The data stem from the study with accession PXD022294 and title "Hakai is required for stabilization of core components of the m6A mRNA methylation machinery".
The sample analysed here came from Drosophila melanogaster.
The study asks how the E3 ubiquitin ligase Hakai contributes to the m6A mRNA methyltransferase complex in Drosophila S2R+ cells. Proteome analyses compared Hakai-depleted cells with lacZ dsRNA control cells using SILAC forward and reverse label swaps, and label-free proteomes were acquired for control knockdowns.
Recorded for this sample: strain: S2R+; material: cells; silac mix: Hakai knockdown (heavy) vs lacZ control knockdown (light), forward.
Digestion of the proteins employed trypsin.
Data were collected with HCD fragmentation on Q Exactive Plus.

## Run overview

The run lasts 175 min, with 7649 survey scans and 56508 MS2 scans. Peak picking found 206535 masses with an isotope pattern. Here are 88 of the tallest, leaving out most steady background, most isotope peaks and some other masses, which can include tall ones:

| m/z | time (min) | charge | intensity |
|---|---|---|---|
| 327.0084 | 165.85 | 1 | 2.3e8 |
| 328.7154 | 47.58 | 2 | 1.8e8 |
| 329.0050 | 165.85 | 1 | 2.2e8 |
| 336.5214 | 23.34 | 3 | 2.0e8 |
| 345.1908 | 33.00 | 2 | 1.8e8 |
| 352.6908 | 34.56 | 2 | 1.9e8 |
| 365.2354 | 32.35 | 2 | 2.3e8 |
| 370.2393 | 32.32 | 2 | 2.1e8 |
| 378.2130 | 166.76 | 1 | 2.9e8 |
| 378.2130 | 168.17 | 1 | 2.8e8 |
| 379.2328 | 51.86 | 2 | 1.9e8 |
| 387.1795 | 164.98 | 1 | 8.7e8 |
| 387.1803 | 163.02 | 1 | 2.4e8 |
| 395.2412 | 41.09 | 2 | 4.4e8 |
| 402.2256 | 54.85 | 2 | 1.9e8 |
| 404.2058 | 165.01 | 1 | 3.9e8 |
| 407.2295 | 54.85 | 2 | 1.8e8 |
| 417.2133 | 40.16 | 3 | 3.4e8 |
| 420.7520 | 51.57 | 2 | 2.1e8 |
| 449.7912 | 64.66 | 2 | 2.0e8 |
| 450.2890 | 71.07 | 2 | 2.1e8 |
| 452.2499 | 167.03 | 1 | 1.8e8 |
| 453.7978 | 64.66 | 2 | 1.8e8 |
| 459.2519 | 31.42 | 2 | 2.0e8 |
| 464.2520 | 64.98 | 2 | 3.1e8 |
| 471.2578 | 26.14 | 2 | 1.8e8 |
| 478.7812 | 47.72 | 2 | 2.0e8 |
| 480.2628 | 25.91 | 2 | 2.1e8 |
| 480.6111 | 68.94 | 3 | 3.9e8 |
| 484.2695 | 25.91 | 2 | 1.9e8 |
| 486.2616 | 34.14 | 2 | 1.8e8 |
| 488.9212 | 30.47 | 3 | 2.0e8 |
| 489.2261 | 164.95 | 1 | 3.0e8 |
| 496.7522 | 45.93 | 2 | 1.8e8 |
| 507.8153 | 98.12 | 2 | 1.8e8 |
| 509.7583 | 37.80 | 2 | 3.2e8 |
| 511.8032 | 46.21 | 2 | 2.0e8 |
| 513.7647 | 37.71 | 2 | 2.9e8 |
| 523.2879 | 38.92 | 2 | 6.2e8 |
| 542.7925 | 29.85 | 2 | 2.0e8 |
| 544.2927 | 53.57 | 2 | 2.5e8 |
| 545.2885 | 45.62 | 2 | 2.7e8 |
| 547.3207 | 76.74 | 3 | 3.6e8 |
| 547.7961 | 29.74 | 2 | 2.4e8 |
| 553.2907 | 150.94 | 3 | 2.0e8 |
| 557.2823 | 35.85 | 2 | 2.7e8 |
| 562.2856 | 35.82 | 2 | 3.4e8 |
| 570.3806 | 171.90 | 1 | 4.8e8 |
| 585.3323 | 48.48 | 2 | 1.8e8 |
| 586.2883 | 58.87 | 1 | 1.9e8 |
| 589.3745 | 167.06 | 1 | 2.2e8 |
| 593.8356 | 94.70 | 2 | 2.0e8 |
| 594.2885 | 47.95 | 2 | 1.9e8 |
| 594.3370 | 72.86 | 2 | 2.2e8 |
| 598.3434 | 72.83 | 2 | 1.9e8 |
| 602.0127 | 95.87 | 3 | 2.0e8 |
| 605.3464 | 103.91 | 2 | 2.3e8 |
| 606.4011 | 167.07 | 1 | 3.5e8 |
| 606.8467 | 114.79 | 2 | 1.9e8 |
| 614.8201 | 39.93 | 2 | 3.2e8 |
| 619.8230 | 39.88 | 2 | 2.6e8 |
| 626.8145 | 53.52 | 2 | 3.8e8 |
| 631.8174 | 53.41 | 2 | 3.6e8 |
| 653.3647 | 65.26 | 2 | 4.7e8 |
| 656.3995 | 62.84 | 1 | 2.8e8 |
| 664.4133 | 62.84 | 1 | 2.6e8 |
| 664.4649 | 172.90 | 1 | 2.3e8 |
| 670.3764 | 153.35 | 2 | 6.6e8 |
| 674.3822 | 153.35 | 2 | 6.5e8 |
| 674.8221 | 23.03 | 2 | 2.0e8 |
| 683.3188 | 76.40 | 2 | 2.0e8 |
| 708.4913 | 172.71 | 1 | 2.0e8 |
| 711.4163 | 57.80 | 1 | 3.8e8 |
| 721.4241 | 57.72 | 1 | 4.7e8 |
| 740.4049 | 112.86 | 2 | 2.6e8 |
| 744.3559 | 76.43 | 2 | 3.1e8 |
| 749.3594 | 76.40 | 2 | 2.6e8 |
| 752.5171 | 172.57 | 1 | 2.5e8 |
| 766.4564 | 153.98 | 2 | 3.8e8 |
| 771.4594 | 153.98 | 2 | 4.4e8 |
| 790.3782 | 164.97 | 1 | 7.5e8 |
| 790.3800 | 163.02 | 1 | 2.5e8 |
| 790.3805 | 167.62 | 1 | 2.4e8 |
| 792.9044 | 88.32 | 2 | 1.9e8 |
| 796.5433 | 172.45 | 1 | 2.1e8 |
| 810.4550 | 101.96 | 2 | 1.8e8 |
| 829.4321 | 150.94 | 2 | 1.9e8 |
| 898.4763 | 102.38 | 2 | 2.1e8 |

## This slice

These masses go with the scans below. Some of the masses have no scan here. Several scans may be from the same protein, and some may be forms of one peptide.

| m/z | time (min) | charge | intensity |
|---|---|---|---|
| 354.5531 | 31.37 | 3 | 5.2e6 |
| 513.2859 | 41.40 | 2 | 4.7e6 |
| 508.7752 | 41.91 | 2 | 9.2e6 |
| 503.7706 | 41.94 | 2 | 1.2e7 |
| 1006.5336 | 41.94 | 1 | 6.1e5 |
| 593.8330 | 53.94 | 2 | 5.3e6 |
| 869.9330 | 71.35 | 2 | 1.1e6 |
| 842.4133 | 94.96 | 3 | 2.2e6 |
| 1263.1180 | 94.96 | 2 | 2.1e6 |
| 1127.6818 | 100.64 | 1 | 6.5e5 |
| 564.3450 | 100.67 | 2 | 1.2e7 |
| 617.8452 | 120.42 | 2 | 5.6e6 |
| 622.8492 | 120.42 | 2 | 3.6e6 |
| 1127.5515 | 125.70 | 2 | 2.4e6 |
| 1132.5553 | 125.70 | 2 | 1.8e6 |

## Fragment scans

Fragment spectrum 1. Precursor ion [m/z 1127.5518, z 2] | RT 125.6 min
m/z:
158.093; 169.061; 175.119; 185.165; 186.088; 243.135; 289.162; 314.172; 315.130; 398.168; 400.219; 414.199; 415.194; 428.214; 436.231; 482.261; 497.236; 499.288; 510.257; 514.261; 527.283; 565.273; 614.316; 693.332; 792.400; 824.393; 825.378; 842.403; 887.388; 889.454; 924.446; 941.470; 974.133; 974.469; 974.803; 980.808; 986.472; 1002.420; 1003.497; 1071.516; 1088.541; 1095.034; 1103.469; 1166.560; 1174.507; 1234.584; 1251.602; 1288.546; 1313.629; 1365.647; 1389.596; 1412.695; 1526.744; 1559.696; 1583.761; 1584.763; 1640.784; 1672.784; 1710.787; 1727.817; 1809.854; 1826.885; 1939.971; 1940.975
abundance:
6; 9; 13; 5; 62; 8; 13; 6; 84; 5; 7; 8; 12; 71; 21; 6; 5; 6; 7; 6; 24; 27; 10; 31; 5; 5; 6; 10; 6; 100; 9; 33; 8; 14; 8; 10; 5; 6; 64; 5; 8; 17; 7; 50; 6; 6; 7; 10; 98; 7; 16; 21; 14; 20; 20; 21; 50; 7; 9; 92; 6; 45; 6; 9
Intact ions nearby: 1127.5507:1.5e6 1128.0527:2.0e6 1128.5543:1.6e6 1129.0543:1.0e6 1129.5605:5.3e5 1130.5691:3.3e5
Candidates, best first:
1. NAEIVSGGNVFYNPVQEFNR (prob. 99%)
From: tRNA (guanine(26)-N(2))-dimethyltransferase (Trm1, Q9VK89)
Fragment matches:
m/z 175.119: y1
m/z 289.162: y2
m/z 436.231: y3
m/z 565.273: y4
m/z 693.332: y5
m/z 792.400: y6
m/z 889.454: y7
m/z 1003.497: y8
m/z 1166.560: y9
m/z 1313.629: y10
m/z 1412.695: y11
m/z 1526.744: y12
m/z 1583.761: y13
m/z 1640.784: y14
m/z 1727.817: y15
m/z 1826.885: y16
m/z 1939.971: y17
m/z 186.088: b2
m/z 315.130: b3
m/z 428.214: b4
m/z 527.283: b5
m/z 614.316: b6
m/z 842.403: b9
m/z 941.470: b10
m/z 1088.541: b11
m/z 1251.602: b12
m/z 1365.647: b13
m/z 986.472: y8-NH3
m/z 1710.787: y15-NH3
m/z 1809.854: y16-NH3
m/z 169.061: b2-NH3
m/z 510.257: b5-NH3
m/z 824.393: b9-H2O
m/z 825.378: b9-NH3
m/z 924.446: b10-NH3
m/z 1071.516: b11-NH3
m/z 1234.584: b12-NH3
m/z 158.093: a2
m/z 400.219: a4
m/z 499.288: a5
m/z 243.135: internal EI
m/z 314.172: internal AEI
m/z 1584.763: y13 isotope
m/z 1940.975: y17 isotope

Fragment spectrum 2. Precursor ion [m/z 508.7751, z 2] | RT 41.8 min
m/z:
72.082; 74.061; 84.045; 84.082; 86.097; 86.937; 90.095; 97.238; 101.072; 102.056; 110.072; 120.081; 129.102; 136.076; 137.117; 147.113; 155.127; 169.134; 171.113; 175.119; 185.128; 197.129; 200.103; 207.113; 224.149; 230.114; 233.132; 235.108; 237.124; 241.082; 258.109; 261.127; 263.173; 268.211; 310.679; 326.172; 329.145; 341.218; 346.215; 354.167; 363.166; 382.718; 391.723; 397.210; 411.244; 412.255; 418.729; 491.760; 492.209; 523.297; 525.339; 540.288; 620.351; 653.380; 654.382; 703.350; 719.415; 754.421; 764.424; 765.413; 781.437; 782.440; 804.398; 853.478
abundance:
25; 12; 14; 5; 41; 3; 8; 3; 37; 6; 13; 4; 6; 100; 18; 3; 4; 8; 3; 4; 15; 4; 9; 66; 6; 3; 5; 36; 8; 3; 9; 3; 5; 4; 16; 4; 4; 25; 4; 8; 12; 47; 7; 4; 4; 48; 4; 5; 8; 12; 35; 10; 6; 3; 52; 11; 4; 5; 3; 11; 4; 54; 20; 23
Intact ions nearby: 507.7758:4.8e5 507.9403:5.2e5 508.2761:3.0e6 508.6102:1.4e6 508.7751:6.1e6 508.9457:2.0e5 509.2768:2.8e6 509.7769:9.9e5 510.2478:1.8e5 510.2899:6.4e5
Candidates, best first:
1. YAQEIAGVR(+10.01) (prob. 99%)
From: tRNA (guanine(26)-N(2))-dimethyltransferase (Trm1, Q9VK89)
Fragment matches:
m/z 185.128: y1
m/z 341.218: y3
m/z 412.255: y4
m/z 525.339: y5
m/z 263.173: y5++
m/z 654.382: y6
m/z 782.440: y7
m/z 391.723: y7++
m/z 853.478: y8
m/z 235.108: b2
m/z 363.166: b3
m/z 492.209: b4
m/z 764.424: y7-H2O
m/z 765.413: y7-NH3
m/z 382.718: y7-H2O++
m/z 418.729: y8-NH3++
m/z 207.113: a2
m/z 200.103: internal AQ
m/z 230.114: internal QE-CO
m/z 258.109: internal QE
m/z 329.145: internal AQE
m/z 72.082: imm(V)
m/z 84.045: imm(E-H2O)
m/z 86.097: imm(L/I)
m/z 101.072: imm(Q)
m/z 102.056: imm(E)
m/z 136.076: imm(Y)

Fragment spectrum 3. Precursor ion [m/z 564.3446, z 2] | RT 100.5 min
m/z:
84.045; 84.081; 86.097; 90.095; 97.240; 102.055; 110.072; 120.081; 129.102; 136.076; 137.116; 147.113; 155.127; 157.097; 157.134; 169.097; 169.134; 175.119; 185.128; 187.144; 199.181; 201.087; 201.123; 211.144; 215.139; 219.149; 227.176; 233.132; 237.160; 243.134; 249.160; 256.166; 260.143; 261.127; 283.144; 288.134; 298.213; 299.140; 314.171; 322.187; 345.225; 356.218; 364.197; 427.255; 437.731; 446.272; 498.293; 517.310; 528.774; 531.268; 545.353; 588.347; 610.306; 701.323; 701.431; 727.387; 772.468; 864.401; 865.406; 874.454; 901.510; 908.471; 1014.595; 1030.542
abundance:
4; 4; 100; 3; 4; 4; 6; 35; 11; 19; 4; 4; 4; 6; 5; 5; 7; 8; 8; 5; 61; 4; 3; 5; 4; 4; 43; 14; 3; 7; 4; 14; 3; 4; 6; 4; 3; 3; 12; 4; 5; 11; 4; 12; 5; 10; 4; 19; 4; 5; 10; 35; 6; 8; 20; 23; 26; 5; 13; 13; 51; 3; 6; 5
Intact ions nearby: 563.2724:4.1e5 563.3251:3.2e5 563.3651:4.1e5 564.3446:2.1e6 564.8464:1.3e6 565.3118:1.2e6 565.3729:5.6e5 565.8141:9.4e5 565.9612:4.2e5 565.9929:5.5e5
Candidates, best first:
1. ILEALAATGLR (prob. 99%)
From: tRNA (guanine(26)-N(2))-dimethyltransferase (Trm1, Q9VK89)
Fragment matches:
m/z 175.119: y1
m/z 345.225: y3
m/z 446.272: y4
m/z 517.310: y5
m/z 588.347: y6
m/z 701.431: y7
m/z 772.468: y8
m/z 901.510: y9
m/z 1014.595: y10
m/z 227.176: b2
m/z 356.218: b3
m/z 427.255: b4
m/z 199.181: a2
m/z 157.134: internal AL-CO
m/z 185.128: internal AL
m/z 201.087: internal EA
m/z 215.139: internal LE-CO
m/z 243.134: internal LE
m/z 256.166: internal ALA
m/z 314.171: internal LEA
m/z 84.045: imm(E-H2O)
m/z 86.097: imm(L/I)
m/z 102.055: imm(E)

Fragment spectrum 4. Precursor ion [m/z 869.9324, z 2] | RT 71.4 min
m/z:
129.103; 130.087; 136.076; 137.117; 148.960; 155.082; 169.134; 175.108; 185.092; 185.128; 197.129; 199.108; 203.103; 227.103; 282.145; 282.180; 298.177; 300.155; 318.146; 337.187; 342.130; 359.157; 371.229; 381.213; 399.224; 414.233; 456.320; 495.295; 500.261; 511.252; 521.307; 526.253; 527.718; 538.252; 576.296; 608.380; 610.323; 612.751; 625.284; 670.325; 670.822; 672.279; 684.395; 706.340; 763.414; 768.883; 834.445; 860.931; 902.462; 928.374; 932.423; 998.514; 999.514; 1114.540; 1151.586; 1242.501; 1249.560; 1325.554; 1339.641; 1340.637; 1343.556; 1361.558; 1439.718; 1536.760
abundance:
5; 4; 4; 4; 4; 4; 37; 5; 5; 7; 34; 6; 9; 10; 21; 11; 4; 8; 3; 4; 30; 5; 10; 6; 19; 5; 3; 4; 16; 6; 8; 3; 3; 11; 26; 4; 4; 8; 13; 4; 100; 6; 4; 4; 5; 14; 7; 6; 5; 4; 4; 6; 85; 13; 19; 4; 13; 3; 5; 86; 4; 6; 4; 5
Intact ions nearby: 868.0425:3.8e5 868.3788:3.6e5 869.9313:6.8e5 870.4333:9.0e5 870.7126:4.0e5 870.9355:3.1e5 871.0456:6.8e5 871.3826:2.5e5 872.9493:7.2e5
Candidates, best first:
1. TTPVPEDPPVYEAGTR(+10.01) (prob. 99%)
From: tRNA (guanine(26)-N(2))-dimethyltransferase (Trm1, Q9VK89)
Fragment matches:
m/z 185.128: y1
m/z 414.233: y4
m/z 706.340: y6
m/z 902.462: y8
m/z 999.514: y9
m/z 500.261: y9++
m/z 1114.540: y10
m/z 1340.637: y12
m/z 670.822: y12++
m/z 1439.718: y13
m/z 1536.760: y14
m/z 768.883: y14++
m/z 203.103: b2
m/z 300.155: b3
m/z 399.224: b4
m/z 526.253: y5-NH3
m/z 185.092: b2-H2O
m/z 282.145: b3-H2O
m/z 381.213: b4-H2O
m/z 175.108: a2
m/z 371.229: a4
m/z 860.931: precursor-H2O++
m/z 169.134: internal PV-CO
m/z 197.129: internal PV
m/z 199.108: internal TP
m/z 227.103: internal PE
m/z 298.177: internal TPV
m/z 342.130: internal PED
m/z 359.157: internal EAGT
m/z 538.252: internal PVPED
m/z 136.076: imm(Y)

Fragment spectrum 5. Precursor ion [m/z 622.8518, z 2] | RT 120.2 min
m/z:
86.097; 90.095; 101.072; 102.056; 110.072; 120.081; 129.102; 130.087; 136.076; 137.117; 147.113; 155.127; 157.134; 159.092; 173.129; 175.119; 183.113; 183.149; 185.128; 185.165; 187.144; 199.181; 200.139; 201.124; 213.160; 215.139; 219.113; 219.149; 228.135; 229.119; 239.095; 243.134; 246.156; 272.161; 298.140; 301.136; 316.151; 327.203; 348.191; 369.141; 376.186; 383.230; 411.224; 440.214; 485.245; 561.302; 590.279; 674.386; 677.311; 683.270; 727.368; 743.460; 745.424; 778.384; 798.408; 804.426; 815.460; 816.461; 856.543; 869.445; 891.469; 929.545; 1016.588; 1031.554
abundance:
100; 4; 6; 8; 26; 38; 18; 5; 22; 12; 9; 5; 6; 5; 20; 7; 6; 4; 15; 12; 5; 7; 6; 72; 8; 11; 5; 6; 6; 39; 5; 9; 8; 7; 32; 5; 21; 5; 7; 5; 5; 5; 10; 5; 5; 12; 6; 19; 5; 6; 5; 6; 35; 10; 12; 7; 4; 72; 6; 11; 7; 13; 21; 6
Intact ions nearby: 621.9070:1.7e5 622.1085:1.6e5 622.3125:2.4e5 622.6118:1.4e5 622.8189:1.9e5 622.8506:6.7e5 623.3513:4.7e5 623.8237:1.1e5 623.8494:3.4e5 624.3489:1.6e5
Candidates, best first:
1. DLSIAALNVYR(+10.01) (prob. 99%)
From: tRNA (guanine(26)-N(2))-dimethyltransferase (Trm1, Q9VK89)
Fragment matches:
m/z 185.128: y1
m/z 348.191: y2
m/z 561.302: y4
m/z 674.386: y5
m/z 745.424: y6
m/z 816.461: y7
m/z 929.545: y8
m/z 229.119: b2
m/z 316.151: b3
m/z 298.140: b3-H2O
m/z 411.224: b4-H2O
m/z 201.124: a2
m/z 200.139: internal LN-CO
m/z 228.135: internal LN
m/z 272.161: internal SIA
m/z 327.203: internal LNV
m/z 86.097: imm(L/I)
m/z 136.076: imm(Y)

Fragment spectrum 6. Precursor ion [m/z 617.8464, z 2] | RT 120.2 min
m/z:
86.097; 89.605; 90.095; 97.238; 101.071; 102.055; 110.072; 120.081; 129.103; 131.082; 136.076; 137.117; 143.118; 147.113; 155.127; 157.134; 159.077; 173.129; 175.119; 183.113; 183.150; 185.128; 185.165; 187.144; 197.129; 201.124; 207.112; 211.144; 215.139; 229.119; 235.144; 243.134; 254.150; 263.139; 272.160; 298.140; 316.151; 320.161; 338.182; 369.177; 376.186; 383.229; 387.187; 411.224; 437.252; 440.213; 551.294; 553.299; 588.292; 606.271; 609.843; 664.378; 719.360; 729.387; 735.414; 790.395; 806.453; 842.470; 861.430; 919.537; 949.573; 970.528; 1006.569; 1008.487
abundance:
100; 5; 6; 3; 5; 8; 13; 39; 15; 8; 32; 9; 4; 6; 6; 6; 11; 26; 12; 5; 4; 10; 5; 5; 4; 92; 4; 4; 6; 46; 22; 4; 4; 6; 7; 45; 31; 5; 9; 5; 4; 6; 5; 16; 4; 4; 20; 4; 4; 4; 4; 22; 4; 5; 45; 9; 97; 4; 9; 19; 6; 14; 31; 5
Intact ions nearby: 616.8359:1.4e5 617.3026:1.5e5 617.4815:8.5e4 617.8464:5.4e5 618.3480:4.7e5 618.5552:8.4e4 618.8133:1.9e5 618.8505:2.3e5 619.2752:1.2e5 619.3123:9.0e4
Relative to scan 5, the neutral mass is about 10.01 Da lighter. The peaks in common include that scan's b2 and b3. Shifted by that mass: scan 5's y1 to 175.119, y2 to 338.182, y4 to 551.294, y5 to 664.378, y6 to 735.414.
Candidates, best first:
1. DLSIAALNVYR (prob. 99%)
From: tRNA (guanine(26)-N(2))-dimethyltransferase (Trm1, Q9VK89)
Fragment matches:
m/z 175.119: y1
m/z 338.182: y2
m/z 437.252: y3
m/z 551.294: y4
m/z 664.378: y5
m/z 735.414: y6
m/z 806.453: y7
m/z 919.537: y8
m/z 1006.569: y9
m/z 229.119: b2
m/z 316.151: b3
m/z 298.140: b3-H2O
m/z 411.224: b4-H2O
m/z 553.299: b6-H2O
m/z 201.124: a2
m/z 157.134: internal IA-CO
m/z 185.128: internal IA
m/z 235.144: internal VY-CO
m/z 254.150: internal SIA-H2O
m/z 263.139: internal VY
m/z 272.160: internal SIA
m/z 86.097: imm(L/I)
m/z 136.076: imm(Y)

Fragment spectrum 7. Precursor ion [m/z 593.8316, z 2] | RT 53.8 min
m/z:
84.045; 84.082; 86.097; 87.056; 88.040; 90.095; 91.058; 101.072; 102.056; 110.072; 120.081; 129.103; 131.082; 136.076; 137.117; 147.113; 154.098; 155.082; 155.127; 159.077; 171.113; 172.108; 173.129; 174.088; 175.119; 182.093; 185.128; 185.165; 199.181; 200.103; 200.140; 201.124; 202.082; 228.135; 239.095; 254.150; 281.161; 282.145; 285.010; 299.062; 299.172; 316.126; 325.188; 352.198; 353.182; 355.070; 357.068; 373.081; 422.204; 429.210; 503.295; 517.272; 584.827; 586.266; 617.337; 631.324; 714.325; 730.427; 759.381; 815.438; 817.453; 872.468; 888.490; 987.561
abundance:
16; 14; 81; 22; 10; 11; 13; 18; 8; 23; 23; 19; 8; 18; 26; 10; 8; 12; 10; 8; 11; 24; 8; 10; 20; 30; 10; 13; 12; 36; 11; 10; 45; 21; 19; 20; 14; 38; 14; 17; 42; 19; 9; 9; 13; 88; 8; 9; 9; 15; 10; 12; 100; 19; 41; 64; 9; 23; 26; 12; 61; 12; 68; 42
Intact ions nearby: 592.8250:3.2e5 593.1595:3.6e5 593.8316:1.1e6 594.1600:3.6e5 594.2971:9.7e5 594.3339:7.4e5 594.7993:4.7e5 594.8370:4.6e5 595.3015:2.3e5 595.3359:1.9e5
Candidates, best first:
1. QAVASINTNIR (prob. 99%)
From: tRNA (guanine(26)-N(2))-dimethyltransferase (Trm1, Q9VK89)
Fragment matches:
m/z 175.119: y1
m/z 503.295: y4
m/z 617.337: y5
m/z 730.427: y6
m/z 817.453: y7
m/z 888.490: y8
m/z 987.561: y9
m/z 200.103: b2
m/z 299.172: b3
m/z 182.093: b2-H2O
m/z 281.161: b3-H2O
m/z 282.145: b3-NH3
m/z 352.198: b4-H2O
m/z 353.182: b4-NH3
m/z 101.072: a1
m/z 172.108: a2
m/z 584.827: precursor-H2O++
m/z 131.082: internal AS-CO
m/z 159.077: internal AS
m/z 171.113: internal AV
m/z 173.129: internal SI-CO
m/z 200.140: internal IN-CO
m/z 201.124: internal SI
m/z 228.135: internal IN
m/z 84.045: imm(Q-NH3)
m/z 86.097: imm(L/I)
m/z 87.056: imm(N)

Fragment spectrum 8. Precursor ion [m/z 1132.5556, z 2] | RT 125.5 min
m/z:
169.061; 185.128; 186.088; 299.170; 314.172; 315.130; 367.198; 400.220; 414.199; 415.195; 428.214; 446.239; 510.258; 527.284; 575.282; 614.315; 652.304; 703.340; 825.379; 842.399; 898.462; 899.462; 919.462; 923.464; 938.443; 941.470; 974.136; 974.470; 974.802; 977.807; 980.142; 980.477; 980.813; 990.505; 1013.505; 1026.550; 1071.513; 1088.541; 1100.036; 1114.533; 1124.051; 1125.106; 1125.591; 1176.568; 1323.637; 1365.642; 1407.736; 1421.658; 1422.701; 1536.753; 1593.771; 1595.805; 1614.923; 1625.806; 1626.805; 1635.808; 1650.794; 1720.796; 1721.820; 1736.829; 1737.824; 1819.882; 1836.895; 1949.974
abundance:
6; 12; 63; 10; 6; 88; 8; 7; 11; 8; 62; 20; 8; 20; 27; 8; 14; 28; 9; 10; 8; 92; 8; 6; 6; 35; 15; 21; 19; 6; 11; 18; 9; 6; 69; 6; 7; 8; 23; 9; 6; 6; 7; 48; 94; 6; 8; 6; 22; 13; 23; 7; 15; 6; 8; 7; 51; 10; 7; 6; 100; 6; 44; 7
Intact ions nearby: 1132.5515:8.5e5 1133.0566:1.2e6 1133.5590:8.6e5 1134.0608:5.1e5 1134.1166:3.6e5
Relative to scan 1, the neutral mass is about 10.01 Da heavier. Shared peaks include scan 1's b3, b4, b5, b6, b9, b10, b11 and b13. Moved by the same mass: that scan's y1 to 185.128, y2 to 299.170, y3 to 446.239, y4 to 575.282, y5 to 703.340.
Candidates, best first:
1. NAEIVSGGNVFYNPVQEFNR(+10.01) (prob. 99%)
From: tRNA (guanine(26)-N(2))-dimethyltransferase (Trm1, Q9VK89)
Fragment matches:
m/z 185.128: y1
m/z 299.170: y2
m/z 446.239: y3
m/z 575.282: y4
m/z 703.340: y5
m/z 899.462: y7
m/z 1013.505: y8
m/z 1176.568: y9
m/z 1323.637: y10
m/z 1422.701: y11
m/z 1536.753: y12
m/z 1593.771: y13
m/z 1650.794: y14
m/z 1737.824: y15
m/z 1836.895: y16
m/z 1949.974: y17
m/z 186.088: b2
m/z 315.130: b3
m/z 428.214: b4
m/z 527.284: b5
m/z 614.315: b6
m/z 842.399: b9
m/z 941.470: b10
m/z 1088.541: b11
m/z 1365.642: b13
m/z 1720.796: y15-NH3
m/z 169.061: b2-NH3
m/z 510.258: b5-NH3
m/z 825.379: b9-NH3
m/z 923.464: b10-H2O
m/z 1071.513: b11-NH3
m/z 400.220: a4
m/z 314.172: internal AEI

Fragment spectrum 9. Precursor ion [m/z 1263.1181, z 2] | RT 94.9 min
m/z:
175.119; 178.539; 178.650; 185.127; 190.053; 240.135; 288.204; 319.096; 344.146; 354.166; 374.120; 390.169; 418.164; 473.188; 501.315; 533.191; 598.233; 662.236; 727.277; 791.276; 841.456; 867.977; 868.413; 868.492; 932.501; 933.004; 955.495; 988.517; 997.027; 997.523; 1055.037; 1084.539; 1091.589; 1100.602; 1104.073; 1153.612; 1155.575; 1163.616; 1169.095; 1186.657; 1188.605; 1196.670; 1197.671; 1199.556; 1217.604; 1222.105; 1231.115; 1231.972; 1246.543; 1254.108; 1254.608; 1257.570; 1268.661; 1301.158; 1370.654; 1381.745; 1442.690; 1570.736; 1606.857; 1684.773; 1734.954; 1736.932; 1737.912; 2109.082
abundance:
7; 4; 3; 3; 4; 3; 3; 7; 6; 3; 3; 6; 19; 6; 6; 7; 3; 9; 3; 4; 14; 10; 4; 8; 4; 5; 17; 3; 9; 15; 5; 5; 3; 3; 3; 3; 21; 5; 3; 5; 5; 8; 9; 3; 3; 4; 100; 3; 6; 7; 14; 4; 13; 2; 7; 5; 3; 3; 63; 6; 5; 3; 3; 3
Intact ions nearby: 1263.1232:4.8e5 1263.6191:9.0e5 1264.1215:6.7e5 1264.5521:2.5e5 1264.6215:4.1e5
Candidates, best first:
1. (+42.01)-M(+15.99)EVDEEKPQIIAENPNENVIR (prob. 99%)
From: tRNA (guanine(26)-N(2))-dimethyltransferase (Trm1, Q9VK89)
Fragment matches:
m/z 175.119: y1
m/z 288.204: y2
m/z 501.315: y4
m/z 841.456: y7
m/z 955.495: y8
m/z 1084.539: y9
m/z 1155.575: y10
m/z 1268.661: y11
m/z 1381.745: y12
m/z 1606.857: y14
m/z 1734.954: y15
m/z 867.977: y15++
m/z 932.501: y16++
m/z 997.027: y17++
m/z 1104.073: y19++
m/z 190.053: b1
m/z 319.096: b2
m/z 418.164: b3
m/z 533.191: b4
m/z 662.236: b5
m/z 791.276: b6
m/z 1257.570: b10
m/z 1370.654: b11
m/z 1570.736: b13
m/z 1684.773: b14
m/z 988.517: y17-NH3++
m/z 354.166: b3-CH4SO
m/z 598.233: b5-CH4SO
m/z 727.277: b6-CH4SO
m/z 390.169: a3
m/z 1231.115: precursor-CH4SO++
m/z 1254.108: precursor-H2O++
m/z 1254.608: precursor-NH3++
m/z 185.127: internal IA
m/z 344.146: internal EVD
m/z 374.120: internal DEE
m/z 473.188: internal EVDE
m/z 933.004: y16++ isotope
m/z 997.523: y17++ isotope

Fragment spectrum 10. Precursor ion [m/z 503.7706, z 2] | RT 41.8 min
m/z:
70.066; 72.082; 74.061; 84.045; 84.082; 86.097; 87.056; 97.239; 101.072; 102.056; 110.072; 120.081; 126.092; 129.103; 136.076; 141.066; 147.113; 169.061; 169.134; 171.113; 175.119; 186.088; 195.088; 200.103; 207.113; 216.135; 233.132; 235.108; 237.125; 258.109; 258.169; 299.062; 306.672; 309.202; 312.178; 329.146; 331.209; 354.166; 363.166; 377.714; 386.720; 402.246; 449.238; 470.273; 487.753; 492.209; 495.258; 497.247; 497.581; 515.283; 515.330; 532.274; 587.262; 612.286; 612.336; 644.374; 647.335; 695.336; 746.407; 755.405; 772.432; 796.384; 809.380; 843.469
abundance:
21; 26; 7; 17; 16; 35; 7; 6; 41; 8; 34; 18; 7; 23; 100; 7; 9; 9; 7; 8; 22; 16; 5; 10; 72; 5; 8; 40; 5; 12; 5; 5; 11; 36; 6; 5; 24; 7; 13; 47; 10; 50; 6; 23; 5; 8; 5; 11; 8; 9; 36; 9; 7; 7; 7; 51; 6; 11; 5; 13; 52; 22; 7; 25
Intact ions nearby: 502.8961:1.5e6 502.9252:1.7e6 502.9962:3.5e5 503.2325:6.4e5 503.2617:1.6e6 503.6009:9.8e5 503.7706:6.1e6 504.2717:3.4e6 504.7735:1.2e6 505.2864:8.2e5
Against scan 2, this peptide measures about 10.01 Da lighter. Shared peaks include scan 2's b2, b3 and b4. Shifted by that mass, divided by the ion's charge: scan 2's y1 to 175.119, y3 to 331.209, y4 to 402.246, y5 to 515.330, y5++ to 258.169.
Candidates, best first:
1. YAQEIAGVR (prob. 99%)
From: tRNA (guanine(26)-N(2))-dimethyltransferase (Trm1, Q9VK89)
Fragment matches:
m/z 175.119: y1
m/z 331.209: y3
m/z 402.246: y4
m/z 515.330: y5
m/z 258.169: y5++
m/z 644.374: y6
m/z 772.432: y7
m/z 386.720: y7++
m/z 843.469: y8
m/z 235.108: b2
m/z 363.166: b3
m/z 492.209: b4
m/z 755.405: y7-NH3
m/z 377.714: y7-H2O++
m/z 207.113: a2
m/z 495.258: precursor-NH3++
m/z 200.103: internal AQ
m/z 258.109: internal QE
m/z 329.146: internal AQE
m/z 72.082: imm(V)
m/z 84.045: imm(E-H2O)
m/z 86.097: imm(L/I)
m/z 101.072: imm(Q)
m/z 102.056: imm(E)
m/z 136.076: imm(Y)

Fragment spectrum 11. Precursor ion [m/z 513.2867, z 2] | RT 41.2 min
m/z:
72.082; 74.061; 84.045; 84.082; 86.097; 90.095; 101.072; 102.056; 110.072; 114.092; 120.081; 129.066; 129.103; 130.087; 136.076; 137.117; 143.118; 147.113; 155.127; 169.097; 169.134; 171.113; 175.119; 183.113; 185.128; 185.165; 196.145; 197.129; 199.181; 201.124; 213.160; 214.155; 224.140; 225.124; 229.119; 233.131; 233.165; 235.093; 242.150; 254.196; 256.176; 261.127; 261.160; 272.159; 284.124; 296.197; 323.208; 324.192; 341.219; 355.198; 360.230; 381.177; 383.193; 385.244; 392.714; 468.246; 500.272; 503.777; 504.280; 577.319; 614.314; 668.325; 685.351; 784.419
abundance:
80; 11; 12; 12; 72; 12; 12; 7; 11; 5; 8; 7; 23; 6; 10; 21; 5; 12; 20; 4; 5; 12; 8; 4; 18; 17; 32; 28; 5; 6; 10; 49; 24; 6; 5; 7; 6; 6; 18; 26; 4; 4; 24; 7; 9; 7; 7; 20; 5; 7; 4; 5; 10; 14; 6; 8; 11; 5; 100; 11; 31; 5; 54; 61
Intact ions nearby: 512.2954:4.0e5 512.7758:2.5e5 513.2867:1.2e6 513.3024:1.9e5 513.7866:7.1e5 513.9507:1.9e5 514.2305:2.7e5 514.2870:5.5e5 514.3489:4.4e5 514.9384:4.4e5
Candidates, best first:
1. QIVANDLSR(+10.01) (prob. 99%)
From: tRNA (guanine(26)-N(2))-dimethyltransferase (Trm1, Q9VK89)
Fragment matches:
m/z 185.128: y1
m/z 272.159: y2
m/z 385.244: y3
m/z 500.272: y4
m/z 614.314: y5
m/z 685.351: y6
m/z 784.419: y7
m/z 392.714: y7++
m/z 242.150: b2
m/z 341.219: b3
m/z 668.325: y6-NH3
m/z 224.140: b2-H2O
m/z 225.124: b2-NH3
m/z 323.208: b3-H2O
m/z 324.192: b3-NH3
m/z 101.072: a1
m/z 214.155: a2
m/z 504.280: precursor-H2O++
m/z 143.118: internal VA-CO
m/z 171.113: internal VA
m/z 183.113: internal LS-H2O
m/z 185.165: internal IV-CO
m/z 201.124: internal LS
m/z 213.160: internal IV
m/z 229.119: internal DL
m/z 72.082: imm(V)
m/z 84.045: imm(Q-NH3)
m/z 86.097: imm(L/I)

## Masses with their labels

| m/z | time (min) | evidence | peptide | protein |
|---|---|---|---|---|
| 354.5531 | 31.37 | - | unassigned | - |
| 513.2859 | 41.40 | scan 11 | QIVANDLSR(+10.01) | Trm1 |
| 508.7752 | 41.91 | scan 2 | YAQEIAGVR(+10.01) | Trm1 |
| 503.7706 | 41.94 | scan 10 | YAQEIAGVR | Trm1 |
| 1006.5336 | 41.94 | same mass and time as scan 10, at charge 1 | YAQEIAGVR | Trm1 |
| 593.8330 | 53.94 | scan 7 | QAVASINTNIR | Trm1 |
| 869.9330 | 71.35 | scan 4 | TTPVPEDPPVYEAGTR(+10.01) | Trm1 |
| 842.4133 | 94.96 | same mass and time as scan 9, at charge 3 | (+42.01)-M(+15.99)EVDEEKPQIIAENPNENVIR | Trm1 |
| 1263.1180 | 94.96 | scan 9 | (+42.01)-M(+15.99)EVDEEKPQIIAENPNENVIR | Trm1 |
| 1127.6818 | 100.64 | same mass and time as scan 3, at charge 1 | ILEALAATGLR | Trm1 |
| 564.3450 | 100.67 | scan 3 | ILEALAATGLR | Trm1 |
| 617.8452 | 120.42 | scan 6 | DLSIAALNVYR | Trm1 |
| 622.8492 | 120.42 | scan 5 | DLSIAALNVYR(+10.01) | Trm1 |
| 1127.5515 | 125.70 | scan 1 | NAEIVSGGNVFYNPVQEFNR | Trm1 |
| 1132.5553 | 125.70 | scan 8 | NAEIVSGGNVFYNPVQEFNR(+10.01) | Trm1 |

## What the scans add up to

- Scans 1, 2, 3, 4, 5, 6, 7, 8, 9, 10 and 11: 8 peptides of tRNA (guanine(26)-N(2))-dimethyltransferase (Trm1, Q9VK89). These scans cover residues 1-21, 24-54, 81-96, 103-113 and 117-145 of its 578 residues.